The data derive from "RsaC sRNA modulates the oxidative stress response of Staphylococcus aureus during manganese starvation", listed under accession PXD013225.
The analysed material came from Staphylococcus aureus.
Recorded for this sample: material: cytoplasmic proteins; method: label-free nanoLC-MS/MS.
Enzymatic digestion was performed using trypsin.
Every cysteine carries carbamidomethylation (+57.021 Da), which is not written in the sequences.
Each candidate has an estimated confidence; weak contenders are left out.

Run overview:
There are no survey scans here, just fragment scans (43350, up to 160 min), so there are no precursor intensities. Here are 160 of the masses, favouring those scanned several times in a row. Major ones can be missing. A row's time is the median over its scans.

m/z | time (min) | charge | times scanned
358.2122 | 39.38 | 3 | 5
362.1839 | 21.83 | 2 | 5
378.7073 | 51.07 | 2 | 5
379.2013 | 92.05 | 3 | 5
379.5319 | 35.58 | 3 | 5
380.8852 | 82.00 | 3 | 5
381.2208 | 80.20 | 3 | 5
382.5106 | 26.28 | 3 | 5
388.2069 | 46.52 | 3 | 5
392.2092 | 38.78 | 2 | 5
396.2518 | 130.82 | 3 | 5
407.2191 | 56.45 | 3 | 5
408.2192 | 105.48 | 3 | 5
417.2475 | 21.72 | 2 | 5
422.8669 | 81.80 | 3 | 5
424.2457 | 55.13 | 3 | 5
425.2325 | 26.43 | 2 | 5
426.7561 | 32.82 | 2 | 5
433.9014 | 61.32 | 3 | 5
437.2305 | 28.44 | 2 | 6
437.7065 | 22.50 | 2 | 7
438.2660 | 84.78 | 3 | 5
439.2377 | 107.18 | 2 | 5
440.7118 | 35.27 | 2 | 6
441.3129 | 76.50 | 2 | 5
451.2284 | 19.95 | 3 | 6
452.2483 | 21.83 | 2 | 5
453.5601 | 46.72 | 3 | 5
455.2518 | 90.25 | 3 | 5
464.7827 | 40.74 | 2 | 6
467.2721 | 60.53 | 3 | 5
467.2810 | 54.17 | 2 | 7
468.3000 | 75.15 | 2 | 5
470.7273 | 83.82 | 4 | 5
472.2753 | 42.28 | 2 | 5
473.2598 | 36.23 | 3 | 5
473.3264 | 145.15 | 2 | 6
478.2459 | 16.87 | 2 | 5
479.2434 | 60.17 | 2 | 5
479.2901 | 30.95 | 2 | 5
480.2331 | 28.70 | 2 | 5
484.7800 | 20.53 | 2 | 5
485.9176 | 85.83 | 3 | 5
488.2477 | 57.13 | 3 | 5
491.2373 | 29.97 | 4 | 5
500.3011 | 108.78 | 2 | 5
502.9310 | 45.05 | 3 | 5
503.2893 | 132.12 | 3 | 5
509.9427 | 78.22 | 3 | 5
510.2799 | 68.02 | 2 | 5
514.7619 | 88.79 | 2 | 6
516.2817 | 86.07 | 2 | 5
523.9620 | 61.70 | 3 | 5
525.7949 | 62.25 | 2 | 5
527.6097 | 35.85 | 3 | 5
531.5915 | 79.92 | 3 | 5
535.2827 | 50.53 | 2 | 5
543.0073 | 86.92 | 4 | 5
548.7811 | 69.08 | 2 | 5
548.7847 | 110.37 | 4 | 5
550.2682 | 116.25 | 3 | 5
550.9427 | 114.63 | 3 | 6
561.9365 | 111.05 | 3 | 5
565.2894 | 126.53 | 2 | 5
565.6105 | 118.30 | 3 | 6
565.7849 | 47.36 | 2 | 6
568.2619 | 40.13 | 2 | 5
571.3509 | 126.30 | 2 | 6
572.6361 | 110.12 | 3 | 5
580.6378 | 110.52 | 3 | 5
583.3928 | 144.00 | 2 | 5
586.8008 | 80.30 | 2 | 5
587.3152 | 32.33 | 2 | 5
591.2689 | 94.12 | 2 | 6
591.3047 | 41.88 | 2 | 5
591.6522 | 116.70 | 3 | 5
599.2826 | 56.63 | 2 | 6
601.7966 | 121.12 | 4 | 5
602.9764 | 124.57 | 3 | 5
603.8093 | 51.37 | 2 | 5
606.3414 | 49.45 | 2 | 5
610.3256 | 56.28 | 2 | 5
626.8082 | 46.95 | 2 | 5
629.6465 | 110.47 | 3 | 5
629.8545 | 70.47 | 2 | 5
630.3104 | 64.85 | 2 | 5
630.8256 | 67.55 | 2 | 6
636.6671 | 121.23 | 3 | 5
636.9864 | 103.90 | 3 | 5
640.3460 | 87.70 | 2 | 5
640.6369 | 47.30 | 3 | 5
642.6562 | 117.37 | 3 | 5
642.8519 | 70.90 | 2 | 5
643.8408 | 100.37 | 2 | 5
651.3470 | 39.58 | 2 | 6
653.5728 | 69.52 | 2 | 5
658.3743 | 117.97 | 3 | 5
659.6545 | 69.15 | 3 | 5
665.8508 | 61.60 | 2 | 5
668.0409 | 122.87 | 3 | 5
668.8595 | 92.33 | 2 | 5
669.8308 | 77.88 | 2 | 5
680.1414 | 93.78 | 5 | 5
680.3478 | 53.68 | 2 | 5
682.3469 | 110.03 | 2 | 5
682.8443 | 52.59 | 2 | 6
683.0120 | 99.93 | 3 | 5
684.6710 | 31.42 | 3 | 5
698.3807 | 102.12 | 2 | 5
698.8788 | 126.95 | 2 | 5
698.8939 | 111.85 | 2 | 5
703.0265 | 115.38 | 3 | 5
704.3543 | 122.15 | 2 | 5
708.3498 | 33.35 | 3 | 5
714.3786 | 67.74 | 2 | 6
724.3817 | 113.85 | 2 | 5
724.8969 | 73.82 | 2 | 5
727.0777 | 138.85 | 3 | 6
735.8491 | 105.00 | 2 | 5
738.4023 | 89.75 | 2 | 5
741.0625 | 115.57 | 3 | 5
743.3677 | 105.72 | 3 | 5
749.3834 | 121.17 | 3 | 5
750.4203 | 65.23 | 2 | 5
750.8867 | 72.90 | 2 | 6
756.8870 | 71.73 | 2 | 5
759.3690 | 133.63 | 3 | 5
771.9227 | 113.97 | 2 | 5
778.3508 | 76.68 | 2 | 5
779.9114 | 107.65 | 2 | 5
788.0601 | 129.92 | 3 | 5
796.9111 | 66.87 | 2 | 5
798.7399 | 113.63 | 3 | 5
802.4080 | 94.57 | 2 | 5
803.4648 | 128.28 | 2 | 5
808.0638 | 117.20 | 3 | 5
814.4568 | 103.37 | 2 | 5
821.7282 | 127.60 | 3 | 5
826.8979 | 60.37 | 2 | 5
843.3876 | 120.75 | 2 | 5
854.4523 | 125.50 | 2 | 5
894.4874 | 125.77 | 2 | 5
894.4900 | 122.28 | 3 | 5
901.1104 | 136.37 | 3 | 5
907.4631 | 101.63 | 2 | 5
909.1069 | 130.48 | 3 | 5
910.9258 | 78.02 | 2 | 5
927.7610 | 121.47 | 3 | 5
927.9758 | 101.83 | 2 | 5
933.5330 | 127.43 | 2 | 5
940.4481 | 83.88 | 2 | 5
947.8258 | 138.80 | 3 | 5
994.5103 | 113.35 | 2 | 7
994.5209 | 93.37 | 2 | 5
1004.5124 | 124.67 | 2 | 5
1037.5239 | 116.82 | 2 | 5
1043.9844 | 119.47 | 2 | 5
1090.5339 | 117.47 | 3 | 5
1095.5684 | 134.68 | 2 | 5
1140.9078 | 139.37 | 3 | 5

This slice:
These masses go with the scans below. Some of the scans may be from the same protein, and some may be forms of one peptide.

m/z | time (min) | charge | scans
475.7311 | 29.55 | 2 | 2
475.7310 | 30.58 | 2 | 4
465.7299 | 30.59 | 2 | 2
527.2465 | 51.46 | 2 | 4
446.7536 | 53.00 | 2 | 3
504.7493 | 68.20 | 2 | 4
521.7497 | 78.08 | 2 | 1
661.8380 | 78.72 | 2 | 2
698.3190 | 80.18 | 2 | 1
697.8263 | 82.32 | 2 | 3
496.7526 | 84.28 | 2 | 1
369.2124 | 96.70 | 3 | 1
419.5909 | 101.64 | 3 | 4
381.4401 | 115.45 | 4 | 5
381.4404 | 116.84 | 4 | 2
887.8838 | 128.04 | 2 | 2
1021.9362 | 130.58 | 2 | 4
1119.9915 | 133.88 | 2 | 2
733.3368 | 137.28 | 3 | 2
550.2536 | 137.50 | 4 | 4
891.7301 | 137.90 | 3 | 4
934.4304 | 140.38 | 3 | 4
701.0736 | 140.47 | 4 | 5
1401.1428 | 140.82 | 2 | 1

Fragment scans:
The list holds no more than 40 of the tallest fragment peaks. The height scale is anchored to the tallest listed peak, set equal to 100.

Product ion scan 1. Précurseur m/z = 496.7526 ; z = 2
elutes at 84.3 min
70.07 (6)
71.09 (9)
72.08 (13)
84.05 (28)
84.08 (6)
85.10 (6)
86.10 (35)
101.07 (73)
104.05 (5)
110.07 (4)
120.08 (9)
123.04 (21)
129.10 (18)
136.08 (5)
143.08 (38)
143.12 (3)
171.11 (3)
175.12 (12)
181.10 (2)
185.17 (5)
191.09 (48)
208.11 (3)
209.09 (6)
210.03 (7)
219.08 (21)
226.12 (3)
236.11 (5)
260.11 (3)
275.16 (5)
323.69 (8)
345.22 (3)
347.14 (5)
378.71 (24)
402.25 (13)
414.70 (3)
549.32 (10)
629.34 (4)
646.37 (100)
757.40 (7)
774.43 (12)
Peak labels: 175.12 = y1 +R; 345.22 = y3 +GI; 402.25 = y4 +G; 549.32 = y5 +F; 275.16 = y5(2+); 646.37 = y6 +P; 323.69 = y6(2+); 774.43 = y7 +Q; 219.08 = b2 +SM; 347.14 = b3 +Q; 629.34 = y6-NH3; 757.40 = y7-NH3; 191.09 = a2; 143.12 = internal GI-CO; 171.11 = internal GI; 226.12 = internal QP; 260.11 = internal MQ; 70.07 = imm P; 84.05 = imm Q-NH3; 86.10 = imm L/I; 101.07 = imm Q; 104.05 = imm M; 120.08 = imm F
Possible sequences:
1. SMQPFGGIR: 99%
Source protein: Formate acetyltransferase (pflB, Q99WZ7)

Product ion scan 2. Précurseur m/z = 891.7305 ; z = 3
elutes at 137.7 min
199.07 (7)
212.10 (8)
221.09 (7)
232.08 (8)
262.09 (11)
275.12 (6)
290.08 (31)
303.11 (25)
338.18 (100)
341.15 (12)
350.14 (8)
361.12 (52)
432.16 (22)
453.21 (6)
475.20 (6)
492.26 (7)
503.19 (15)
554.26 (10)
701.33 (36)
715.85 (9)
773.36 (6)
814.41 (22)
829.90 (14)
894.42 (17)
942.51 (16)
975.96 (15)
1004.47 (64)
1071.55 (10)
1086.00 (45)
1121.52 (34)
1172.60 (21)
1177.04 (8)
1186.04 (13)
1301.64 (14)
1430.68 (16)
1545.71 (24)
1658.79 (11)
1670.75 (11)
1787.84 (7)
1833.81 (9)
Peak labels: 338.18 = y2 +YR; 453.21 = y3 +D; 554.26 = y4 +T; 701.33 = y5 +F; 814.41 = y6 +I; 942.51 = y7 +K; 1071.55 = y8 +E; 1172.60 = y9 +T; 1301.64 = y10 +E; 1430.68 = y11 +E; 715.85 = y11(2+); 1545.71 = y12 +D; 773.36 = y12(2+); 1658.79 = y13 +L; 829.90 = y13(2+); 1787.84 = y14 +E; 894.42 = y14(2+); 975.96 = y15(2+) +Y; 1004.47 = y16(2+) +G; 1086.00 = y17(2+) +Y; 1121.52 = y18(2+) +A; 1186.04 = y19(2+) +E; 303.11 = b3 +AAC; 432.16 = b4 +E; 503.19 = b5 +A; 1177.04 = y19-H2O(2+); 275.12 = a3; 475.20 = a5; 221.09 = internal YG; 232.08 = internal AC; 262.09 = internal CE-CO; 290.08 = internal CE; 350.14 = internal GYE; 361.12 = internal ACE
Possible sequences:
1. AACEAYGYELDEETEKIFTDYR: 99%
Source protein: Formate acetyltransferase (pflB, Q99WZ7)

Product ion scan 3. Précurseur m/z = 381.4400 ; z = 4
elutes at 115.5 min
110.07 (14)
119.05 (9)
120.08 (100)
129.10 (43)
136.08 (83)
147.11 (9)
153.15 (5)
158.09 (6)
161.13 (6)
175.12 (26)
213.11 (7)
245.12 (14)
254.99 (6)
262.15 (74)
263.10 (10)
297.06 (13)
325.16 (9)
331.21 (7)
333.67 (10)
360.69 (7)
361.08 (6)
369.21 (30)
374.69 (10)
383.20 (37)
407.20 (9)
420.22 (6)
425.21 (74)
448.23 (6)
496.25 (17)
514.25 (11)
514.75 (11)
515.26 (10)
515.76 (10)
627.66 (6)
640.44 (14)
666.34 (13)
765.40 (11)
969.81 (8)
Peak labels: 175.12 = y1 +R; 262.15 = y2 +S; 425.21 = y3 +Y; 213.11 = y3(2+); 496.25 = y4 +A; 666.34 = b6; 333.67 = b6(2+); 765.40 = b7 +V; 383.20 = b7(2+); 514.25 = b9(2+) +FD; 158.09 = y1-NH3; 245.12 = y2-NH3; 407.20 = y3-H2O; 325.16 = b6-NH3(2+); 374.69 = b7-NH3(2+); 448.23 = b8-NH3(2+); 263.10 = internal FD; 110.07 = imm H; 120.08 = imm F; 136.08 = imm Y; 514.75 = b9(2+)+i
Possible sequences:
1. KTHNQGVFDAYSR: 99%
Source protein: Formate acetyltransferase (pflB, Q99WZ7)

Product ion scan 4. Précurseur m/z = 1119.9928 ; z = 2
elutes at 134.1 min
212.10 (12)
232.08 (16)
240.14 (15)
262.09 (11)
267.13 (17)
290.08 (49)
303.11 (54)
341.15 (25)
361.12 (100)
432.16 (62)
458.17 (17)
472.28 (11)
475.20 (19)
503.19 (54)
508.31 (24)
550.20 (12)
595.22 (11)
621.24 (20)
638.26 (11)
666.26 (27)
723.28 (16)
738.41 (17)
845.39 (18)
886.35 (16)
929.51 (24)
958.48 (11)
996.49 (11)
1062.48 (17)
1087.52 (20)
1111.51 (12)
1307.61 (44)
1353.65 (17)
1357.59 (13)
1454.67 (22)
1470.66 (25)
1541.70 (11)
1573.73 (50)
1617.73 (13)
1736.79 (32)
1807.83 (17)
Compared with scan 2, this peptide measures about 434.20 Da lighter. Recurring here: scan 2's b3, b4 and b5. Moved by the same mass: that scan's y5 to 267.13 (y2 here), y7 to 508.31 (y4 here), y9 to 738.41 (y6 here), y11 to 996.49 (y8 here), y12 to 1111.51 (y9 here).
Peak labels: 267.13 = y2 +FT; 508.31 = y4 +KI; 738.41 = y6 +TE; 996.49 = y8 +EE; 1111.51 = y9 +D; 1353.65 = y11 +EL; 1573.73 = y13 +GY; 1736.79 = y14 +Y; 1807.83 = y15 +A; 303.11 = b3 +AAC; 432.16 = b4 +E; 503.19 = b5 +A; 666.26 = b6 +Y; 723.28 = b7 +G; 886.35 = b8 +Y; 475.20 = a5; 638.26 = a6; 232.08 = internal AC; 262.09 = internal CE-CO; 290.08 = internal CE; 361.12 = internal ACE; 472.28 = internal TEKI
Possible sequences:
1. AACEAYGYELDEETEKIFT: 99%
Source protein: Formate acetyltransferase (pflB, Q99WZ7)

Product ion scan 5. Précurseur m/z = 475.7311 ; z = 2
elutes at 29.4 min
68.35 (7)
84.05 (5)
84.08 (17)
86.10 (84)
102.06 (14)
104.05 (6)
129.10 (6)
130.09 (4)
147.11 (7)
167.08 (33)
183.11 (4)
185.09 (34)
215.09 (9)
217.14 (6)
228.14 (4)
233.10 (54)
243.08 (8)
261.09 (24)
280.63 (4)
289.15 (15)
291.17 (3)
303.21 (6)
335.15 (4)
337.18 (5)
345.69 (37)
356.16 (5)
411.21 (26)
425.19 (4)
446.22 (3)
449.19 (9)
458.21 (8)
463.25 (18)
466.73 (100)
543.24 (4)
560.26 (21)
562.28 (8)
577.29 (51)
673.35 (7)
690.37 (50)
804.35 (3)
Peak labels: 147.11 = y1 +K; 303.21 = y2 +R; 463.25 = y3 +C; 577.29 = y4 +N; 289.15 = y4(2+); 690.37 = y5 +L; 345.69 = y5(2+); 411.21 = y6(2+) +M; 261.09 = b2 +EM; 804.35 = b6; 129.10 = y1-H2O; 130.09 = y1-NH3; 446.22 = y3-NH3; 560.26 = y4-NH3; 280.63 = y4-NH3(2+); 673.35 = y5-NH3; 337.18 = y5-NH3(2+); 243.08 = b2-H2O; 356.16 = b3-H2O; 102.06 = a1; 233.10 = a2; 466.73 = prec-H2O(2+); 228.14 = internal LN; 84.05 = imm E-H2O; 84.08 = imm K-NH3; 86.10 = imm L/I; 104.05 = imm M
Possible sequences:
1. EMLNCRK: 99%
Source protein: Formate acetyltransferase (pflB, Q99WZ7)

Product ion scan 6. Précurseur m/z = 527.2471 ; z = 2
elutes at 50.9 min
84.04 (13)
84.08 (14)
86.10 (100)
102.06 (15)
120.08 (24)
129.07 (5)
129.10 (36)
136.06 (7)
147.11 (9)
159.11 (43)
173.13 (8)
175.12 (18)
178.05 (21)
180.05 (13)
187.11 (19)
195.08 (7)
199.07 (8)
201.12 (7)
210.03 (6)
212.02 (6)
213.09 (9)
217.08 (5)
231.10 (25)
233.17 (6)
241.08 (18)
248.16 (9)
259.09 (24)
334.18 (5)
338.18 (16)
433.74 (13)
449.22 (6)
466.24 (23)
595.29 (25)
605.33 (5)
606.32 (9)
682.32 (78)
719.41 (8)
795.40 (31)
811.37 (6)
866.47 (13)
Peak labels: 175.12 = y1 +R; 338.18 = y2 +Y; 466.24 = y3 +Q; 595.29 = y4 +E; 682.32 = y5 +S; 795.40 = y6 +L; 259.09 = b2 +EE; 449.22 = y3-NH3; 241.08 = b2-H2O; 102.06 = a1; 231.10 = a2; 173.13 = internal LS-CO; 199.07 = internal SE-H2O; 201.12 = internal LS; 217.08 = internal SE; 84.04 = imm E-H2O; 86.10 = imm L/I
Possible sequences:
1. EELSEQYR: 99%
Source protein: Formate acetyltransferase (pflB, Q99WZ7)

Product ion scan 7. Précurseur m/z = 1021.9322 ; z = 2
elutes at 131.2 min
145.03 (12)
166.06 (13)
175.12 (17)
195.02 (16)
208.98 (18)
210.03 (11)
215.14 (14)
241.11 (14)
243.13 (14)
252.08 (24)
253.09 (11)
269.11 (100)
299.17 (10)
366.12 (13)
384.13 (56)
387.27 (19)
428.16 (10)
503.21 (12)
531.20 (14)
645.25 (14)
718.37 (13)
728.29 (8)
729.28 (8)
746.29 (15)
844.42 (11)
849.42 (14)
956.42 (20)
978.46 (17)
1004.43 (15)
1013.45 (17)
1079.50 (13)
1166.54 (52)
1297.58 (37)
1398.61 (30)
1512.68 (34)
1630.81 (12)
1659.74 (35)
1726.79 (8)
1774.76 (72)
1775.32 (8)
Peak labels: 175.12 = y1 +R; 387.27 = y3 +VI; 718.37 = y6 +SED; 849.42 = y7 +M; 978.46 = y8 +E; 1079.50 = y9 +T; 1166.54 = y10 +S; 1297.58 = y11 +M; 1398.61 = y12 +T; 1512.68 = y13 +N; 1659.74 = y14 +F; 1774.76 = y15 +D; 956.42 = y16(2+) +H; 269.11 = b2 +MH; 384.13 = b3 +D; 531.20 = b4 +F; 645.25 = b5 +N; 746.29 = b6 +T; 366.12 = b3-H2O; 728.29 = b6-H2O; 241.11 = a2; 503.21 = a4; 253.09 = internal HD
Possible sequences:
1. MHDFNTMSTEMSEDVIR: 99%
Source protein: Formate acetyltransferase (pflB, Q99WZ7)

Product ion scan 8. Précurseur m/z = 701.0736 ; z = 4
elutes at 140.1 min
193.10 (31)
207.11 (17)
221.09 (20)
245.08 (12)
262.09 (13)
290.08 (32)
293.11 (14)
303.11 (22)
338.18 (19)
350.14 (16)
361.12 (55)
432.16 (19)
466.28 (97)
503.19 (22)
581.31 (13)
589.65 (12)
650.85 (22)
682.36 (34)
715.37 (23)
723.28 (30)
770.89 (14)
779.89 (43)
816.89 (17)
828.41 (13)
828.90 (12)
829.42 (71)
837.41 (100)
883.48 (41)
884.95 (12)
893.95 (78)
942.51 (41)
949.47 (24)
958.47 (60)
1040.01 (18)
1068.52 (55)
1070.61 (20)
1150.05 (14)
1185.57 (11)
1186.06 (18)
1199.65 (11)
Against scan 2, the neutral mass is about 128.10 Da heavier. The peaks in common include scan 2's b3, b4 and b5. Shifted by that mass: scan 2's y2 to 466.28 (y3 here), y3 to 581.31 (y4 here), y4 to 682.36 (y5 here), y5 to 829.42 (y6 here), y6 to 942.51 (y7 here).
Peak labels: 466.28 = y3 +YRK; 581.31 = y4 +D; 682.36 = y5 +T; 829.42 = y6 +F; 942.51 = y7 +I; 1070.61 = y8 +K; 1199.65 = y9 +E; 650.85 = y10(2+) +T; 715.37 = y11(2+) +E; 779.89 = y12(2+) +E; 837.41 = y13(2+) +D; 893.95 = y14(2+) +L; 958.47 = y15(2+) +E; 1040.01 = y16(2+) +Y; 1068.52 = y17(2+) +G; 1150.05 = y18(2+) +Y; 1185.57 = y19(2+) +A; 303.11 = b3 +AAC; 432.16 = b4 +E; 503.19 = b5 +A; 723.28 = b7 +YG; 770.89 = y12-H2O(2+); 828.41 = y13-H2O(2+); 828.90 = y13-NH3(2+); 884.95 = y14-H2O(2+); 949.47 = y15-H2O(2+); 193.10 = internal YG-CO; 221.09 = internal YG; 245.08 = internal DE; 262.09 = internal CE-CO; 290.08 = internal CE; 293.11 = internal YE; 350.14 = internal GYE; 361.12 = internal ACE; 1186.06 = y19(2+)+i
Possible sequences:
1. AACEAYGYELDEETEKIFTDYRK: 99%
Source protein: Formate acetyltransferase (pflB, Q99WZ7)

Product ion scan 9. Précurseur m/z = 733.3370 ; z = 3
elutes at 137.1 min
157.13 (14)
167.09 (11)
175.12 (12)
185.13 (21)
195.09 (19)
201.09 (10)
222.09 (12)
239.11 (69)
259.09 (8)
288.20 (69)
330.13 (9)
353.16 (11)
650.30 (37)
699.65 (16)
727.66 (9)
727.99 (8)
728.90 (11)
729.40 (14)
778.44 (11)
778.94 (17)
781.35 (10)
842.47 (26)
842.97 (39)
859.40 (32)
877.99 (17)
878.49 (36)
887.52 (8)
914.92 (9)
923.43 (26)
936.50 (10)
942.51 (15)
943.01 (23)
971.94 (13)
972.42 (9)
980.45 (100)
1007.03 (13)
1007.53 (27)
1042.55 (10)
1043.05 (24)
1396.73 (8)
Peak labels: 175.12 = y1 +R; 650.30 = y10(2+); 781.35 = y12(2+) +FD; 859.40 = y14(2+) +GV; 923.43 = y15(2+) +Q; 980.45 = y16(2+) +N; 699.65 = y17(3+) +H; 239.11 = b2 +TH; 353.16 = b3 +N; 914.92 = y15-NH3(2+); 971.94 = y16-NH3(2+); 727.66 = prec-NH3(3+)
Possible sequences:
1. THNQGVFDAYSREMLNCR: 90%
Source protein: Formate acetyltransferase (pflB, Q99WZ7)

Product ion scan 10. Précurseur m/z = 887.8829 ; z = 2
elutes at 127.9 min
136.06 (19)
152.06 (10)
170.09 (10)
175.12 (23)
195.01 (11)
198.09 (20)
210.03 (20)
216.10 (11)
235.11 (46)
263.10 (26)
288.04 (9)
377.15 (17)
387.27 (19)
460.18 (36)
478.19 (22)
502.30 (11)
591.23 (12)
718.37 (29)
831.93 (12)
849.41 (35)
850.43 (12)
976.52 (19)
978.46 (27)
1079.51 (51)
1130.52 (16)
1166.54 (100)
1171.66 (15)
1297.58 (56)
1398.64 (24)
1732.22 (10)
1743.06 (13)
Compared with scan 7, this peptide measures about 268.10 Da lighter. The peaks in common include that scan's y3, y6, y7, y8, y9, y10, y11 and y12. Shifted by that mass: scan 7's b4 to 263.10 (b2 here), b5 to 377.15 (b3 here), b6 to 478.19 (b4 here).
Peak labels: 175.12 = y1 +R; 387.27 = y3 +VI; 502.30 = y4 +D; 718.37 = y6 +SE; 849.41 = y7 +M; 978.46 = y8 +E; 1079.51 = y9 +T; 1166.54 = y10 +S; 1297.58 = y11 +M; 1398.64 = y12 +T; 263.10 = b2 +DF; 377.15 = b3 +N; 478.19 = b4 +T; 460.18 = b4-H2O; 591.23 = b5-H2O; 235.11 = a2; 198.09 = internal NT-H2O; 216.10 = internal NT
Possible sequences:
1. DFNTMSTEMSEDVIR: 99%
Source protein: Formate acetyltransferase (pflB, Q99WZ7)

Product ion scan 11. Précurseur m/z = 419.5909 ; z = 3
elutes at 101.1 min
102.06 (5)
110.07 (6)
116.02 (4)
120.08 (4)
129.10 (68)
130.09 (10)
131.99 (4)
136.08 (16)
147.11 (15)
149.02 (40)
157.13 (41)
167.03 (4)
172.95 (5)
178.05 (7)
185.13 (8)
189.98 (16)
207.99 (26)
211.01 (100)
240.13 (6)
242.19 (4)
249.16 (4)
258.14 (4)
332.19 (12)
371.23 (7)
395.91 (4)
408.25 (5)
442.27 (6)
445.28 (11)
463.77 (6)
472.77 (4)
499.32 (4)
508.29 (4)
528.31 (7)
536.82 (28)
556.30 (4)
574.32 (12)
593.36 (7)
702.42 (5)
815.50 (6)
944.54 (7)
Peak labels: 147.11 = y1 +K; 332.19 = y3 +GQ; 445.28 = y4 +L; 574.32 = y5 +E; 702.42 = y6 +K; 815.50 = y7 +L; 408.25 = y7(2+); 944.54 = y8 +E; 472.77 = y8(2+); 536.82 = y9(2+) +K; 593.36 = y10(2+) +L; 395.91 = y10(3+); 185.13 = b2 +AL; 442.27 = b4 +KE; 129.10 = y1-H2O; 130.09 = y1-NH3; 258.14 = y2-NH3; 463.77 = y8-H2O(2+); 528.31 = y9-NH3(2+); 157.13 = a2; 371.23 = internal LKE; 499.32 = internal KELK; 102.06 = imm E
Possible sequences:
1. ALKELKELGQK: 99%
Source protein: Formate acetyltransferase (pflB, Q99WZ7)

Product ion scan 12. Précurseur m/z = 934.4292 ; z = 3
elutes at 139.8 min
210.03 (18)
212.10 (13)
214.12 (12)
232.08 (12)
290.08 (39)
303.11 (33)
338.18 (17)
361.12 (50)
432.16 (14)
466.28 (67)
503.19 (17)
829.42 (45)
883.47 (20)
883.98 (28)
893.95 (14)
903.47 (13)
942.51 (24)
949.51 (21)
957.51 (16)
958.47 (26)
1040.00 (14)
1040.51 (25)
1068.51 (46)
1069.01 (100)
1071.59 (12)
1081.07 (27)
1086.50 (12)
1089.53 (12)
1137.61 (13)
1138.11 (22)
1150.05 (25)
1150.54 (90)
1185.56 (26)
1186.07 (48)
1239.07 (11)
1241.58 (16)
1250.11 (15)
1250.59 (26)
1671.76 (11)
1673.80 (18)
The same neutral mass as scan 8, at another charge and at about the same time. The peaks in common include that scan's y6, y7, y14(2+), y15(2+), y16(2+), y17(2+), y18(2+) and y19(2+).
Peak labels: 466.28 = y3 +YRK; 829.42 = y6 +FTD; 942.51 = y7 +I; 1673.80 = y13; 893.95 = y14(2+) +L; 958.47 = y15(2+) +E; 1040.00 = y16(2+) +Y; 1068.51 = y17(2+) +G; 1150.05 = y18(2+) +Y; 1185.56 = y19(2+) +A; 303.11 = b3 +AAC; 432.16 = b4 +E; 503.19 = b5 +A; 1241.58 = y20-NH3(2+); 361.12 = internal ACE; 1040.51 = y16(2+)+i; 1069.01 = y17(2+)+i; 1186.07 = y19(2+)+i
Possible sequences:
1. AACEAYGYELDEETEKIFTDYRK: 99%
Source protein: Formate acetyltransferase (pflB, Q99WZ7)

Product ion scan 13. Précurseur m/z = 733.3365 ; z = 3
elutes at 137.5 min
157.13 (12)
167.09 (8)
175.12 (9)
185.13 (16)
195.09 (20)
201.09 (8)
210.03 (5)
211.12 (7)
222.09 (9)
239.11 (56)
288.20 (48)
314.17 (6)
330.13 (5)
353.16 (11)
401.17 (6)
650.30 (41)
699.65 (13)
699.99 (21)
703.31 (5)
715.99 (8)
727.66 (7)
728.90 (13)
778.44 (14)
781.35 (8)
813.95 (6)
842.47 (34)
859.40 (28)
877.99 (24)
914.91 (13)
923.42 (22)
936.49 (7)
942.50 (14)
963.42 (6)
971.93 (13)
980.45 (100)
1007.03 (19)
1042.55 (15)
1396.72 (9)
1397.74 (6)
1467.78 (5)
The same precursor as scan 9 and at about the same time. The peaks in common include that scan's b3, y1, y10(2+), y12(2+), y14(2+), y15(2+), y16(2+) and y17(3+).
Peak labels: 175.12 = y1 +R; 650.30 = y10(2+); 781.35 = y12(2+) +FD; 859.40 = y14(2+) +GV; 923.42 = y15(2+) +Q; 980.45 = y16(2+) +N; 699.65 = y17(3+) +H; 239.11 = b2 +TH; 353.16 = b3 +N; 914.91 = y15-NH3(2+); 971.93 = y16-NH3(2+); 211.12 = a2; 727.66 = prec-NH3(3+); 699.99 = y17(3+)+i
Possible sequences:
1. THNQGVFDAYSREMLNCR: 90%
Source protein: Formate acetyltransferase (pflB, Q99WZ7)

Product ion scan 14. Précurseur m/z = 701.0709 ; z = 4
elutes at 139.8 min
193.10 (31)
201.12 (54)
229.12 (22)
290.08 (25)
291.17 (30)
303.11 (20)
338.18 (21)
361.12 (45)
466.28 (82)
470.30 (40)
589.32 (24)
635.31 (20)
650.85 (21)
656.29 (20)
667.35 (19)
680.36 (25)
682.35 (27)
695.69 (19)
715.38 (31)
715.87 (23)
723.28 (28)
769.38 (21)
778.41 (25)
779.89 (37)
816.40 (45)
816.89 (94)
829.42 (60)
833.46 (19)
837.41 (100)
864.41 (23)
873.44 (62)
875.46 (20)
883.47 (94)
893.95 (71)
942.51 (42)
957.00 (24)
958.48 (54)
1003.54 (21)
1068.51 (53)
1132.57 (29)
The same precursor as scan 8 and at about the same time. The peaks in common include that scan's y7, y10(2+), y11(2+), y12(2+), y13(2+), y14(2+), y15(2+) and y17(2+).
Peak labels: 466.28 = y3 +YRK; 682.35 = y5 +TD; 829.42 = y6 +F; 942.51 = y7 +I; 650.85 = y10(2+) +TEK; 715.38 = y11(2+) +E; 779.89 = y12(2+) +E; 837.41 = y13(2+) +D; 893.95 = y14(2+) +L; 958.48 = y15(2+) +E; 1068.51 = y17(2+) +GY; 303.11 = b3 +AAC; 723.28 = b7; 201.12 = internal LD-CO; 229.12 = internal LD; 290.08 = internal CE; 361.12 = internal ACE
Possible sequences:
1. AACEAYGYELDEETEKIFTDYRK: 99%
Source protein: Formate acetyltransferase (pflB, Q99WZ7)

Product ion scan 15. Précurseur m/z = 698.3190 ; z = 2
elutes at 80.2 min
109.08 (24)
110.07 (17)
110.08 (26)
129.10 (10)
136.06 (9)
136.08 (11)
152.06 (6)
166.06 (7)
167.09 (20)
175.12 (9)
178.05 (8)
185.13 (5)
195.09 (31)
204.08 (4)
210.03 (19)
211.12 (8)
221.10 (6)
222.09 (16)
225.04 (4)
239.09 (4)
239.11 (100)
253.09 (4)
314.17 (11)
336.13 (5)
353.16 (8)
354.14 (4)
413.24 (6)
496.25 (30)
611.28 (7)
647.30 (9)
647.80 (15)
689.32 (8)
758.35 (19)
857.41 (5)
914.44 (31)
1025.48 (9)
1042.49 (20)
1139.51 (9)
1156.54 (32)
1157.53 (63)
Peak labels: 175.12 = y1 +R; 496.25 = y4 +AYS; 611.28 = y5 +D; 758.35 = y6 +F; 857.41 = y7 +V; 914.44 = y8 +G; 1042.49 = y9 +Q; 1157.53 = y10 +N(+0.98); 647.80 = y11(2+) +H; 239.11 = b2 +TH; 354.14 = b3 +N(+0.98); 1025.48 = y9-NH3; 1139.51 = y10-H2O; 221.10 = b2-H2O; 336.13 = b3-H2O; 211.12 = a2; 689.32 = prec-H2O(2+); 253.09 = internal HN(+0.98); 110.07 = imm H; 136.08 = imm Y
Possible sequences:
1. THN(+0.98)QGVFDAYSR: 98%
Source protein: Formate acetyltransferase (pflB, Q99WZ7)

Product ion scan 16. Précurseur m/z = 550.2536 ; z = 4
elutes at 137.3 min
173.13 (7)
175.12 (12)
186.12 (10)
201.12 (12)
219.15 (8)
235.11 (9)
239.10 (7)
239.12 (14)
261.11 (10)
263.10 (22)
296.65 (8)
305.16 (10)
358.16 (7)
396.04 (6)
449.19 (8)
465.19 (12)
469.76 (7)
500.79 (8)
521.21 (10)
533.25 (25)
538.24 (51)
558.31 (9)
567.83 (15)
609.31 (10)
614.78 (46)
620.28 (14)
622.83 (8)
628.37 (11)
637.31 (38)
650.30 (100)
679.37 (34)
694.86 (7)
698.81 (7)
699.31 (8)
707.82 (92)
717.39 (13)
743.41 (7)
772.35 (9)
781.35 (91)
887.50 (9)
Same neutral mass as scan 13, in a different charge state and at about the same time. The peaks in common include that scan's b2, y1, y10(2+) and y12(2+).
Peak labels: 175.12 = y1 +R; 449.19 = y3 +NC; 533.25 = y8(2+); 614.78 = y9(2+) +Y; 650.30 = y10(2+) +A; 707.82 = y11(2+) +D; 781.35 = y12(2+) +F; 239.12 = b2 +TH; 538.24 = b5 +NQG; 637.31 = b6 +V; 698.81 = y11-H2O(2+); 699.31 = y11-NH3(2+); 772.35 = y12-H2O(2+); 521.21 = b5-NH3; 261.11 = b5-NH3(2+); 620.28 = b6-NH3; 609.31 = a6; 235.11 = internal AY; 263.10 = internal FD
Possible sequences:
1. THNQGVFDAYSREMLNCR: 99%
Source protein: Formate acetyltransferase (pflB, Q99WZ7)

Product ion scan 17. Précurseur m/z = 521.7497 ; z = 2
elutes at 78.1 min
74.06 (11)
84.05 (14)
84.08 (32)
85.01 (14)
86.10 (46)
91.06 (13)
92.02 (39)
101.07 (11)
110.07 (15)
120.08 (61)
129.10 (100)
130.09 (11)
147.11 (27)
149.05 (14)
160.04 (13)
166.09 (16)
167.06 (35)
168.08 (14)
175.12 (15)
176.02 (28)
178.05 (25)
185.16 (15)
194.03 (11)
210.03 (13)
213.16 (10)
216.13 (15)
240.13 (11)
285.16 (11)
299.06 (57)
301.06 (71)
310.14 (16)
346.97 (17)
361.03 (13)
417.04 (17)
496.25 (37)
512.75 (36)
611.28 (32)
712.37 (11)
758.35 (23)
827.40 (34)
Relative to scan 3, the neutral mass is about 480.25 Da lighter. The peaks in common include scan 3's y1 and y4. Shifted by that mass: that scan's b7 to 285.16 (b3 here).
Peak labels: 175.12 = y1 +R; 496.25 = y4 +AYS; 611.28 = y5 +D; 758.35 = y6 +F; 285.16 = b3 +QGV; 168.08 = b2-H2O; 101.07 = a1; 512.75 = prec-H2O(2+); 84.05 = imm Q-NH3; 120.08 = imm F
Possible sequences:
1. QGVFDAYSR: 98%
Source protein: Formate acetyltransferase (pflB, Q99WZ7)

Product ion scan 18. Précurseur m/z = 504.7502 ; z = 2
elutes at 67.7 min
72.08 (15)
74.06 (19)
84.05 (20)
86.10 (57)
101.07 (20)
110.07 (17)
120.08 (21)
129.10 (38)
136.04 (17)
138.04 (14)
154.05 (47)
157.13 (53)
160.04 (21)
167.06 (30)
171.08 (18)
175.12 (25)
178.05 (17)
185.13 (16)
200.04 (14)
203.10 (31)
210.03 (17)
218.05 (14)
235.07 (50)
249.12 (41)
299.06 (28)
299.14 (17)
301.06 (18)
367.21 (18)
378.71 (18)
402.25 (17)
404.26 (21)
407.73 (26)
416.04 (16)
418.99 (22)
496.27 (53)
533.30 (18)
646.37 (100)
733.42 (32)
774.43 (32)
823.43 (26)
Against scan 1, this peptide measures about 16.00 Da heavier. Recurring here: that scan's y1, y4, y6 and y7. Shifted by that mass: scan 1's b2 to 235.07.
Peak labels: 175.12 = y1 +R; 402.25 = y4 +GGI; 646.37 = y6 +PF; 774.43 = y7 +Q; 235.07 = b2 +SM(+15.99); 171.08 = b2-CH4SO; 299.14 = b3-CH4SO; 84.05 = imm Q-NH3; 86.10 = imm L/I; 101.07 = imm Q; 120.08 = imm F
Possible sequences:
1. SM(+15.99)QPFGGIR: 99%
Source protein: Formate acetyltransferase (pflB, Q99WZ7)

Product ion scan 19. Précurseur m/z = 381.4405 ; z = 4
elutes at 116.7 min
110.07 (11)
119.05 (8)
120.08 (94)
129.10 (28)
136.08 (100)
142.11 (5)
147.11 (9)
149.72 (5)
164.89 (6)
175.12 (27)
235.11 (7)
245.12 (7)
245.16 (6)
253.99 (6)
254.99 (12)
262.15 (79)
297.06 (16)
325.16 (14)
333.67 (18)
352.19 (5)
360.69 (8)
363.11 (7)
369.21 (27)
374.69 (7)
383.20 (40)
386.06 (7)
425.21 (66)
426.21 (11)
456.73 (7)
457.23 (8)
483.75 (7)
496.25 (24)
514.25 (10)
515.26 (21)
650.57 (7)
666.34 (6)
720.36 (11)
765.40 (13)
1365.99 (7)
Same precursor as scan 3. Shared peaks include scan 3's b6(2+), b7, b7(2+), b9(2+), y1, y2, y3 and y4.
Peak labels: 175.12 = y1 +R; 262.15 = y2 +S; 425.21 = y3 +Y; 496.25 = y4 +A; 333.67 = b6(2+); 765.40 = b7 +V; 383.20 = b7(2+); 456.73 = b8(2+) +F; 514.25 = b9(2+) +D; 245.12 = y2-NH3; 325.16 = b6-NH3(2+); 374.69 = b7-NH3(2+); 235.11 = internal AY; 110.07 = imm H; 120.08 = imm F; 136.08 = imm Y; 457.23 = b8(2+)+i
Possible sequences:
1. KTHNQGVFDAYSR: 99%
Source protein: Formate acetyltransferase (pflB, Q99WZ7)

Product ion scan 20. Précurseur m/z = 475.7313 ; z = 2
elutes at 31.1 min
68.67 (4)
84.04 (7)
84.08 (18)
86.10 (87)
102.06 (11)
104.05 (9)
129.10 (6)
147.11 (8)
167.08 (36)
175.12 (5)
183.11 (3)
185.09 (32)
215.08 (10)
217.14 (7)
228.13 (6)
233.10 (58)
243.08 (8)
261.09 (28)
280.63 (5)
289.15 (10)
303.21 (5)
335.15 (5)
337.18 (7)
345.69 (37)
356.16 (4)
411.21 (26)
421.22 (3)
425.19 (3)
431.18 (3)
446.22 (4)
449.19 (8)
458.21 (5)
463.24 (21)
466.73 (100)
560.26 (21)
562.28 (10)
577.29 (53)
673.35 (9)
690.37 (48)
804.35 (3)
Same precursor as scan 5, but 2 min later. Recurring here: that scan's y1, y2, y3, y4, y4(2+), y5, y5(2+) and y6(2+).
Peak labels: 147.11 = y1 +K; 303.21 = y2 +R; 463.24 = y3 +C; 577.29 = y4 +N; 289.15 = y4(2+); 690.37 = y5 +L; 345.69 = y5(2+); 411.21 = y6(2+) +M; 261.09 = b2 +EM; 804.35 = b6; 129.10 = y1-H2O; 446.22 = y3-NH3; 560.26 = y4-NH3; 280.63 = y4-NH3(2+); 673.35 = y5-NH3; 337.18 = y5-NH3(2+); 243.08 = b2-H2O; 356.16 = b3-H2O; 102.06 = a1; 233.10 = a2; 466.73 = prec-H2O(2+); 228.13 = internal LN; 431.18 = internal NCR; 84.04 = imm E-H2O; 84.08 = imm K-NH3; 86.10 = imm L/I; 104.05 = imm M
Possible sequences:
1. EMLNCRK: 99%
Source protein: Formate acetyltransferase (pflB, Q99WZ7)

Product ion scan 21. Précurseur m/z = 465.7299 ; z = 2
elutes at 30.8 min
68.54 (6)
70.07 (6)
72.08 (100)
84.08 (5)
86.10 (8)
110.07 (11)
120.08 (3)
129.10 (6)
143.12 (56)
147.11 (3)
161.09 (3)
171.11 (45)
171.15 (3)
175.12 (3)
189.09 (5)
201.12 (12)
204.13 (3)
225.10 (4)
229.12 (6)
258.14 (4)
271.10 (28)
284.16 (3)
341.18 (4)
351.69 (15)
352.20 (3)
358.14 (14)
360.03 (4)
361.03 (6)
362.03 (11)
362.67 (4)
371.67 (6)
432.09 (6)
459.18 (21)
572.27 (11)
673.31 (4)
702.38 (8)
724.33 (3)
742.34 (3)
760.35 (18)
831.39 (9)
Peak labels: 271.10 = y2 +HD; 358.14 = y3 +S; 459.18 = y4 +T; 572.27 = y5 +I; 673.31 = y6 +T; 760.35 = y7 +S; 831.39 = y8 +A; 171.11 = b2 +VA; 258.14 = b3 +S; 742.34 = y7-H2O; 371.67 = y7-H2O(2+); 341.18 = b4-H2O; 143.12 = a2; 161.09 = internal ST-CO; 189.09 = internal ST; 225.10 = internal SH; 72.08 = imm V; 86.10 = imm L/I; 110.07 = imm H
Possible sequences:
1. VASTITSHD: 99%
Source protein: Formate acetyltransferase (pflB, Q99WZ7)

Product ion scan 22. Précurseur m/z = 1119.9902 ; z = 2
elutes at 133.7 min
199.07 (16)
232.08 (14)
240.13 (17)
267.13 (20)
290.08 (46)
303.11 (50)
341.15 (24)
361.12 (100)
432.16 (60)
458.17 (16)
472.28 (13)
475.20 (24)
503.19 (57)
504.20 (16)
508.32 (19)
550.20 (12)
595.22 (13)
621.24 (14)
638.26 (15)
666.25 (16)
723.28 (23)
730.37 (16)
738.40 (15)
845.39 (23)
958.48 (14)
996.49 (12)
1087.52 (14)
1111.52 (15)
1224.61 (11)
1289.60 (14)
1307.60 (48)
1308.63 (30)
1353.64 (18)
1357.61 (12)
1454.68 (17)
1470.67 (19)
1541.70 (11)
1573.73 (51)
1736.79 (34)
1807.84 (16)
Same precursor as scan 4 and at about the same time. Recurring here: scan 4's y4, y6, y8, y9, y11, y13, y14 and y15.
Peak labels: 267.13 = y2 +FT; 508.32 = y4 +KI; 738.40 = y6 +TE; 996.49 = y8 +EE; 1111.52 = y9 +D; 1224.61 = y10 +L; 1353.64 = y11 +E; 1573.73 = y13 +GY; 1736.79 = y14 +Y; 1807.84 = y15 +A; 303.11 = b3 +AAC; 432.16 = b4 +E; 503.19 = b5 +A; 666.25 = b6 +Y; 723.28 = b7 +G; 638.26 = a6; 232.08 = internal AC; 290.08 = internal CE; 361.12 = internal ACE; 472.28 = internal TEKI
Possible sequences:
1. AACEAYGYELDEETEKIFT: 99%
Source protein: Formate acetyltransferase (pflB, Q99WZ7)

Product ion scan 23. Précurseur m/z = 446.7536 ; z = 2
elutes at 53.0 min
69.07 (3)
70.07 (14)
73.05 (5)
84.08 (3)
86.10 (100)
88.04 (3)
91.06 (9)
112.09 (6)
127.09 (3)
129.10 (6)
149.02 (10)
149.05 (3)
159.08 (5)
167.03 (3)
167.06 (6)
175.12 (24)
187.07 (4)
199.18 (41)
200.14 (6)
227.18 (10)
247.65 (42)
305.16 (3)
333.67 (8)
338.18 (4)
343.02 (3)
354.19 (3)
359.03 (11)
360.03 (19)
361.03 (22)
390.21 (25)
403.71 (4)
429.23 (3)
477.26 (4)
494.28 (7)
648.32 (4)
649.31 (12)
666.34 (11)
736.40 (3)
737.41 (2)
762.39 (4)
Peak labels: 175.12 = y1 +R; 494.28 = y3 +YR; 305.16 = y4(2+) +D; 666.34 = y5 +G; 333.67 = y5(2+); 390.21 = y6(2+) +I; 227.18 = b2 +II; 477.26 = y3-NH3; 648.32 = y5-H2O; 649.31 = y5-NH3; 762.39 = y6-NH3; 199.18 = a2; 86.10 = imm L/I; 88.04 = imm D; 112.09 = imm R-NH3
Possible sequences:
1. IIGDYRR: 98%
Source protein: Formate acetyltransferase (pflB, Q99WZ7)

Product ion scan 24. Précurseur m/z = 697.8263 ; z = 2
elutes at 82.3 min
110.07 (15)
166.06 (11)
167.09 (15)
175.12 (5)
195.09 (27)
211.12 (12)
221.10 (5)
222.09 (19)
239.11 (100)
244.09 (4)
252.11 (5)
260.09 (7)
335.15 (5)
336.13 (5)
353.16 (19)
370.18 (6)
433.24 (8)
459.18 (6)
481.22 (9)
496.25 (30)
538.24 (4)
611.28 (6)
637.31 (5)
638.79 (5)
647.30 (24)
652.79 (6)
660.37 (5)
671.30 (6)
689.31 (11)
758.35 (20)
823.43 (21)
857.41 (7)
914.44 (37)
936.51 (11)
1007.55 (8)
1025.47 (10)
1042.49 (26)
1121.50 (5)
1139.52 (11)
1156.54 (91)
Relative to scan 15, this peptide measures about 0.99 Da lighter. Shared peaks include scan 15's b2, y1, y4, y5, y6, y7, y8 and y9. Shifted by that mass, divided by the ion's charge: that scan's b3 to 353.16, y10 to 1156.54, y11(2+) to 647.30.
Peak labels: 175.12 = y1 +R; 496.25 = y4 +AYS; 611.28 = y5 +D; 758.35 = y6 +F; 857.41 = y7 +V; 914.44 = y8 +G; 1042.49 = y9 +Q; 1156.54 = y10 +N; 647.30 = y11(2+) +H; 239.11 = b2 +TH; 353.16 = b3 +N; 481.22 = b4 +Q; 538.24 = b5 +G; 637.31 = b6 +V; 1025.47 = y9-NH3; 1139.52 = y10-NH3; 638.79 = y11-NH3(2+); 221.10 = b2-H2O; 335.15 = b3-H2O; 336.13 = b3-NH3; 211.12 = a2; 689.31 = prec-NH3(2+); 252.11 = internal HN; 110.07 = imm H
Possible sequences:
1. THNQGVFDAYSR: 99%
Source protein: Formate acetyltransferase (pflB, Q99WZ7)

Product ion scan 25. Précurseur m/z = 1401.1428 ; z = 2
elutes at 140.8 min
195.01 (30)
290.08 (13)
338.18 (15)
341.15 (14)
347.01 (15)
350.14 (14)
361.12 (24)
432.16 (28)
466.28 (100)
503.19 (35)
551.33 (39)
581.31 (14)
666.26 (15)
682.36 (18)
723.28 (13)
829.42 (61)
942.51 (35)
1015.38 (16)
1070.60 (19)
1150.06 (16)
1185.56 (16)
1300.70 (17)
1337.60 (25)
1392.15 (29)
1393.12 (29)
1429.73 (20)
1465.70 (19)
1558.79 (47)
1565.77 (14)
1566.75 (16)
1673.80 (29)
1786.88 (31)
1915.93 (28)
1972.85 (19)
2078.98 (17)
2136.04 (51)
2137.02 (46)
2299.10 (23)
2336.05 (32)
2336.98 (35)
The same neutral mass as scan 12, in a different charge state. Shared peaks include scan 12's b4, b5, y3, y6, y7, y13, y18(2+) and y19(2+).
Peak labels: 466.28 = y3 +YRK; 581.31 = y4 +D; 682.36 = y5 +T; 829.42 = y6 +F; 942.51 = y7 +I; 1070.60 = y8 +K; 1300.70 = y10 +TE; 1429.73 = y11 +E; 1558.79 = y12 +E; 1673.80 = y13 +D; 1786.88 = y14 +L; 1915.93 = y15 +E; 2078.98 = y16 +Y; 2136.04 = y17 +G; 2299.10 = y18 +Y; 1150.06 = y18(2+); 1185.56 = y19(2+) +A; 432.16 = b4; 503.19 = b5 +A; 666.26 = b6 +Y; 723.28 = b7 +G; 1015.38 = b9 +YE; 1972.85 = b17; 1392.15 = prec-H2O(2+); 290.08 = internal CE; 350.14 = internal GYE; 361.12 = internal ACE
Possible sequences:
1. AACEAYGYELDEETEKIFTDYRK: 90%
Source protein: Formate acetyltransferase (pflB, Q99WZ7)

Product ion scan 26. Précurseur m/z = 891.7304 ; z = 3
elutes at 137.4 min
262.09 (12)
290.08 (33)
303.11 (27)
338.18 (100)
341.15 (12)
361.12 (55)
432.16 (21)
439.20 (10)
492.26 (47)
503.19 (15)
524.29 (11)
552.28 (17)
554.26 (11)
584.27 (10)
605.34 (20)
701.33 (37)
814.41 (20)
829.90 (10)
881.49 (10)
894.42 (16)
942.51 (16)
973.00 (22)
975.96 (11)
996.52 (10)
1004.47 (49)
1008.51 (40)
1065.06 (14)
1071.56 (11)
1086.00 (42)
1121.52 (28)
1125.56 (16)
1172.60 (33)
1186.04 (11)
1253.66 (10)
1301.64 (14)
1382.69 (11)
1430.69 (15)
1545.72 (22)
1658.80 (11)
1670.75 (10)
The same precursor as scan 2 and at about the same time. Recurring here: that scan's y13, y13(2+), y14(2+), y15(2+), y16(2+), y17(2+), y18(2+) and y19(2+).
Peak labels: 338.18 = y2 +YR; 554.26 = y4 +TD; 701.33 = y5 +F; 814.41 = y6 +I; 942.51 = y7 +K; 1071.56 = y8 +E; 1172.60 = y9 +T; 1301.64 = y10 +E; 1430.69 = y11 +E; 1545.72 = y12 +D; 1658.80 = y13 +L; 829.90 = y13(2+); 894.42 = y14(2+) +E; 975.96 = y15(2+) +Y; 1004.47 = y16(2+) +G; 1086.00 = y17(2+) +Y; 1121.52 = y18(2+) +A; 1186.04 = y19(2+) +E; 303.11 = b3 +AAC; 432.16 = b4 +E; 503.19 = b5 +A; 262.09 = internal CE-CO; 290.08 = internal CE; 361.12 = internal ACE
Possible sequences:
1. AACEAYGYELDEETEKIFTDYR: 99%
Source protein: Formate acetyltransferase (pflB, Q99WZ7)

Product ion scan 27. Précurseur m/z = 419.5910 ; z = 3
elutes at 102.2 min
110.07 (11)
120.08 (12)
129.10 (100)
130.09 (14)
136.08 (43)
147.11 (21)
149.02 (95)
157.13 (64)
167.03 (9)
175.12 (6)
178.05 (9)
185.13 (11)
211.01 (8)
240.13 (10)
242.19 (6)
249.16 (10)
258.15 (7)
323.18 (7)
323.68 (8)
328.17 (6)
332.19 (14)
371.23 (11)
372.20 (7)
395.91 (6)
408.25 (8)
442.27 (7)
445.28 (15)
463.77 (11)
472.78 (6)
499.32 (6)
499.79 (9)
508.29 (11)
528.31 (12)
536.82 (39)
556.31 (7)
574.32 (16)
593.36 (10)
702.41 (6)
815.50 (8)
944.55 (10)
The same precursor as scan 11. The peaks in common include that scan's y6, y7, y7(2+), y8, y8(2+), y9(2+), y10(2+) and y10(3+).
Peak labels: 147.11 = y1 +K; 332.19 = y3 +GQ; 445.28 = y4 +L; 574.32 = y5 +E; 702.41 = y6 +K; 815.50 = y7 +L; 408.25 = y7(2+); 944.55 = y8 +E; 472.78 = y8(2+); 536.82 = y9(2+) +K; 593.36 = y10(2+) +L; 395.91 = y10(3+); 185.13 = b2 +AL; 442.27 = b4 +KE; 129.10 = y1-H2O; 130.09 = y1-NH3; 258.15 = y2-NH3; 556.31 = y5-H2O; 463.77 = y8-H2O(2+); 528.31 = y9-NH3(2+); 157.13 = a2; 242.19 = internal LK; 371.23 = internal LKE; 499.32 = internal KELK
Possible sequences:
1. ALKELKELGQK: 99%
Source protein: Formate acetyltransferase (pflB, Q99WZ7)

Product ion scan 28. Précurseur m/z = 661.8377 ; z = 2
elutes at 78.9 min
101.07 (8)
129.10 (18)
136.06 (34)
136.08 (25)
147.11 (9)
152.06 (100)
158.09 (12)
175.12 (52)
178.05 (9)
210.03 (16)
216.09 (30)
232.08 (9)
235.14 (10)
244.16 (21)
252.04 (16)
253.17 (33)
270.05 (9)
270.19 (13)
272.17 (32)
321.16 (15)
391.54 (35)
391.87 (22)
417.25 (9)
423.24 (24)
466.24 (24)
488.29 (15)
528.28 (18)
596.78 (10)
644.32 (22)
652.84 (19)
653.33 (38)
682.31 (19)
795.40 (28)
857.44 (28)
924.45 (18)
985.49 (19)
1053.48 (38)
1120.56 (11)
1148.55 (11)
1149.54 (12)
Compared with scan 6, the neutral mass is about 269.18 Da heavier. The peaks in common include that scan's y1, y3, y5 and y6. Shifted by that mass: that scan's b2 to 528.28 (b4 here).
Peak labels: 175.12 = y1 +R; 466.24 = y3 +QY; 682.31 = y5 +SE; 795.40 = y6 +L; 924.45 = y7 +E; 1053.48 = y8 +E; 270.19 = b2 +LR; 528.28 = b4 +EE; 857.44 = b7 +LSE; 985.49 = b8 +Q; 1148.55 = b9 +Y; 158.09 = y1-NH3; 321.16 = y2-NH3; 596.78 = y9-NH3(2+); 253.17 = b2-NH3; 1120.56 = a9; 653.33 = prec-NH3(2+); 101.07 = imm Q; 136.08 = imm Y; 1149.54 = b9+i
Possible sequences:
1. LREELSEQYR: 99%
Source protein: Formate acetyltransferase (pflB, Q99WZ7)

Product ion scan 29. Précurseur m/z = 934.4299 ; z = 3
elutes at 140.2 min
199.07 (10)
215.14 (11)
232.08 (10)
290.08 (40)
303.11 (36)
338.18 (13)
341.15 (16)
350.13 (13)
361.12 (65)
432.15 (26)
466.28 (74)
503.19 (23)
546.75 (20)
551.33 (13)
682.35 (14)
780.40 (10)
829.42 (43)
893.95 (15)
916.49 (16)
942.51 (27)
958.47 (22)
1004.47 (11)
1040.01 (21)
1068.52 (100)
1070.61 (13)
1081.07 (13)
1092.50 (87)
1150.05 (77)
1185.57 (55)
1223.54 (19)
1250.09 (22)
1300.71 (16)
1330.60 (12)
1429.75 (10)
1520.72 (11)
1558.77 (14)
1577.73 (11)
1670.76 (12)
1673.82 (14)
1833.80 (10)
Same precursor as scan 12 and at about the same time. The peaks in common include scan 12's y7, y13, y14(2+), y15(2+), y16(2+), y17(2+), y18(2+) and y19(2+).
Peak labels: 466.28 = y3 +YRK; 682.35 = y5 +TD; 829.42 = y6 +F; 942.51 = y7 +I; 1070.61 = y8 +K; 1300.71 = y10 +TE; 1429.75 = y11 +E; 1558.77 = y12 +E; 1673.82 = y13 +D; 893.95 = y14(2+) +L; 958.47 = y15(2+) +E; 1040.01 = y16(2+) +Y; 1068.52 = y17(2+) +G; 1150.05 = y18(2+) +Y; 1185.57 = y19(2+) +A; 1250.09 = y20(2+) +E; 303.11 = b3 +AAC; 432.15 = b4 +E; 503.19 = b5 +A; 232.08 = internal AC; 290.08 = internal CE; 350.13 = internal GYE; 361.12 = internal ACE
Possible sequences:
1. AACEAYGYELDEETEKIFTDYRK: 99%
Source protein: Formate acetyltransferase (pflB, Q99WZ7)
Probably mixed in: ALAQSAINFIGMGVSGGEIGALTGPSLMPGGQEEAYNK/4 at m/z 934.72, with 916.49 = b9; 1092.50 = y10; 1223.54 = y11; 1520.72 = y14; 1577.73 = y15

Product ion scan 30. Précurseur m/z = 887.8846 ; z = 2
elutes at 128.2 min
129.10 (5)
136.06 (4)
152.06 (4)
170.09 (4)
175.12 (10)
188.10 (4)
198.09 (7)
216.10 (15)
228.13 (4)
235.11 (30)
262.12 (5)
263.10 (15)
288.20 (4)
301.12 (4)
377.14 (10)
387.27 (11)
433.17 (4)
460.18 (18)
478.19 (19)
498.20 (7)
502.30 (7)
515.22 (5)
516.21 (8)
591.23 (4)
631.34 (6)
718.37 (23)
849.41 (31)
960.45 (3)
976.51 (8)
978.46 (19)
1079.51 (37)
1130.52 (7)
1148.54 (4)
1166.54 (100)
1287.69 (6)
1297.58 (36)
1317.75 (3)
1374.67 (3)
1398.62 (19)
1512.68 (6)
Same precursor as scan 10 and at about the same time. Recurring here: scan 10's y4, y6, y7, y8, y9, y10, y11 and y12.
Peak labels: 175.12 = y1 +R; 288.20 = y2 +I; 387.27 = y3 +V; 502.30 = y4 +D; 631.34 = y5 +E; 718.37 = y6 +S; 849.41 = y7 +M; 978.46 = y8 +E; 1079.51 = y9 +T; 1166.54 = y10 +S; 1297.58 = y11 +M; 1398.62 = y12 +T; 1512.68 = y13 +N; 263.10 = b2 +DF; 377.14 = b3 +N; 478.19 = b4 +T; 960.45 = y8-H2O; 460.18 = b4-H2O; 591.23 = b5-H2O; 235.11 = a2; 188.10 = internal NT-CO; 198.09 = internal NT-H2O; 216.10 = internal NT; 262.12 = internal FN
Possible sequences:
1. DFNTMSTEMSEDVIR: 99%
Source protein: Formate acetyltransferase (pflB, Q99WZ7)

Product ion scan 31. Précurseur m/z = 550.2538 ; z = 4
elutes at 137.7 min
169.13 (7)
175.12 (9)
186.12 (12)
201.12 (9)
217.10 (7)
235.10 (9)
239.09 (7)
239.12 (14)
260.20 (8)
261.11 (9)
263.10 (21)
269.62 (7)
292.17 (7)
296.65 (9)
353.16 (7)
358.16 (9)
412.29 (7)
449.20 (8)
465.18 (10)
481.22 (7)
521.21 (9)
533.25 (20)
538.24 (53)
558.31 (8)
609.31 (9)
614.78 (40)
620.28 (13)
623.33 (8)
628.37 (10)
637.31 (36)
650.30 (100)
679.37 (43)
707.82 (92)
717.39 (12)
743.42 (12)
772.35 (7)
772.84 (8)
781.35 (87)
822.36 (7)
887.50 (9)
Same precursor as scan 16 and at about the same time. The peaks in common include that scan's b6, y1, y3, y8(2+), y9(2+), y10(2+), y11(2+) and y12(2+).
Peak labels: 175.12 = y1 +R; 449.20 = y3 +NC; 822.36 = y6 +EML; 533.25 = y8(2+) +SR; 614.78 = y9(2+) +Y; 650.30 = y10(2+) +A; 707.82 = y11(2+) +D; 781.35 = y12(2+) +F; 239.12 = b2 +TH; 353.16 = b3 +N; 481.22 = b4 +Q; 538.24 = b5 +G; 269.62 = b5(2+); 637.31 = b6 +V; 772.35 = y12-H2O(2+); 772.84 = y12-NH3(2+); 521.21 = b5-NH3; 261.11 = b5-NH3(2+); 620.28 = b6-NH3; 609.31 = a6; 263.10 = internal FD
Possible sequences:
1. THNQGVFDAYSREMLNCR: 99%
Source protein: Formate acetyltransferase (pflB, Q99WZ7)

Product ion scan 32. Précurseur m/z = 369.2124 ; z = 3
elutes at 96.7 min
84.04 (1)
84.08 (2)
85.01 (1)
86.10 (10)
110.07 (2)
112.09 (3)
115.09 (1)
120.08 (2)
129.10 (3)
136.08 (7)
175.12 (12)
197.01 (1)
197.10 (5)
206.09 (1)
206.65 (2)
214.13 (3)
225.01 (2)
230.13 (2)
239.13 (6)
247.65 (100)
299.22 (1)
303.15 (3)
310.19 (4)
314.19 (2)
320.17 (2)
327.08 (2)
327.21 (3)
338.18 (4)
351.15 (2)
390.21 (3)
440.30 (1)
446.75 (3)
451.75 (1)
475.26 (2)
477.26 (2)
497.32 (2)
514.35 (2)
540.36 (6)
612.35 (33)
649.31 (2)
Relative to scan 23, the neutral mass is about 213.12 Da heavier. Recurring here: that scan's y1 and y6(2+). Shifted by that mass: that scan's b2 to 440.30 (b4 here).
Peak labels: 175.12 = y1 +R; 247.65 = y3(2+) +YR; 390.21 = y6(2+) +IGD; 446.75 = y7(2+) +I; 214.13 = b2 +GR; 327.21 = b3 +I; 440.30 = b4 +I; 497.32 = b5 +G; 612.35 = b6 +D; 314.19 = y2-NH3; 477.26 = y3-NH3; 239.13 = y3-NH3(2+); 649.31 = y5-NH3; 197.10 = b2-NH3; 310.19 = b3-NH3; 299.22 = a3; 320.17 = internal YR; 86.10 = imm L/I; 112.09 = imm R-NH3; 136.08 = imm Y
Possible sequences:
1. GRIIGDYRR: 99%
Source protein: Formate acetyltransferase (pflB, Q99WZ7)

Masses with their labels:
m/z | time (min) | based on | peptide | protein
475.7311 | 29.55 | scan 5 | EMLNCRK | pflB
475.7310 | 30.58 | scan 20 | EMLNCRK | pflB
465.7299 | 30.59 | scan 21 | VASTITSHD | pflB
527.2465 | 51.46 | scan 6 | EELSEQYR | pflB
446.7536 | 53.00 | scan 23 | IIGDYRR | pflB
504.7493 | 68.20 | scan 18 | SM(+15.99)QPFGGIR | pflB
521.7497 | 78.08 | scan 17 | QGVFDAYSR | pflB
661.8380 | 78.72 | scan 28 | LREELSEQYR | pflB
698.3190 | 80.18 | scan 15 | THN(+0.98)QGVFDAYSR | pflB
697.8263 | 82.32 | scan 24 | THNQGVFDAYSR | pflB
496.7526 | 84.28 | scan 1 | SMQPFGGIR | pflB
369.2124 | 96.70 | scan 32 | GRIIGDYRR | pflB
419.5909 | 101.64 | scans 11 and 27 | ALKELKELGQK | pflB
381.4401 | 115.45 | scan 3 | KTHNQGVFDAYSR | pflB
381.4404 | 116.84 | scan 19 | KTHNQGVFDAYSR | pflB
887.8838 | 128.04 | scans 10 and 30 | DFNTMSTEMSEDVIR | pflB
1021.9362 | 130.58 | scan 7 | MHDFNTMSTEMSEDVIR | pflB
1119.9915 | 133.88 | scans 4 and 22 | AACEAYGYELDEETEKIFT | pflB
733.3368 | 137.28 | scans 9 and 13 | THNQGVFDAYSREMLNCR | pflB
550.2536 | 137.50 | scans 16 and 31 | THNQGVFDAYSREMLNCR | pflB
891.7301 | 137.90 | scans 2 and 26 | AACEAYGYELDEETEKIFTDYR | pflB
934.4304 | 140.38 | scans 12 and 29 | AACEAYGYELDEETEKIFTDYRK | pflB
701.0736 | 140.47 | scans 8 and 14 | AACEAYGYELDEETEKIFTDYRK | pflB
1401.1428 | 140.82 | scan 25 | AACEAYGYELDEETEKIFTDYRK | pflB

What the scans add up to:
- Scans 1, 2, 3, 4, 5, 6, 7, 8, 9, 10, 11, 12, 13, 14, 15, 16, 17, 18, 19, 20, 21, 22, 23, 24, 25, 26, 27, 28, 29, 30, 31 and 32: 17 peptides of Formate acetyltransferase (pflB, Q99WZ7). These scans cover residues 78-86, 109-117, 121-162, 176-184 and 198-235 of its 749 residues.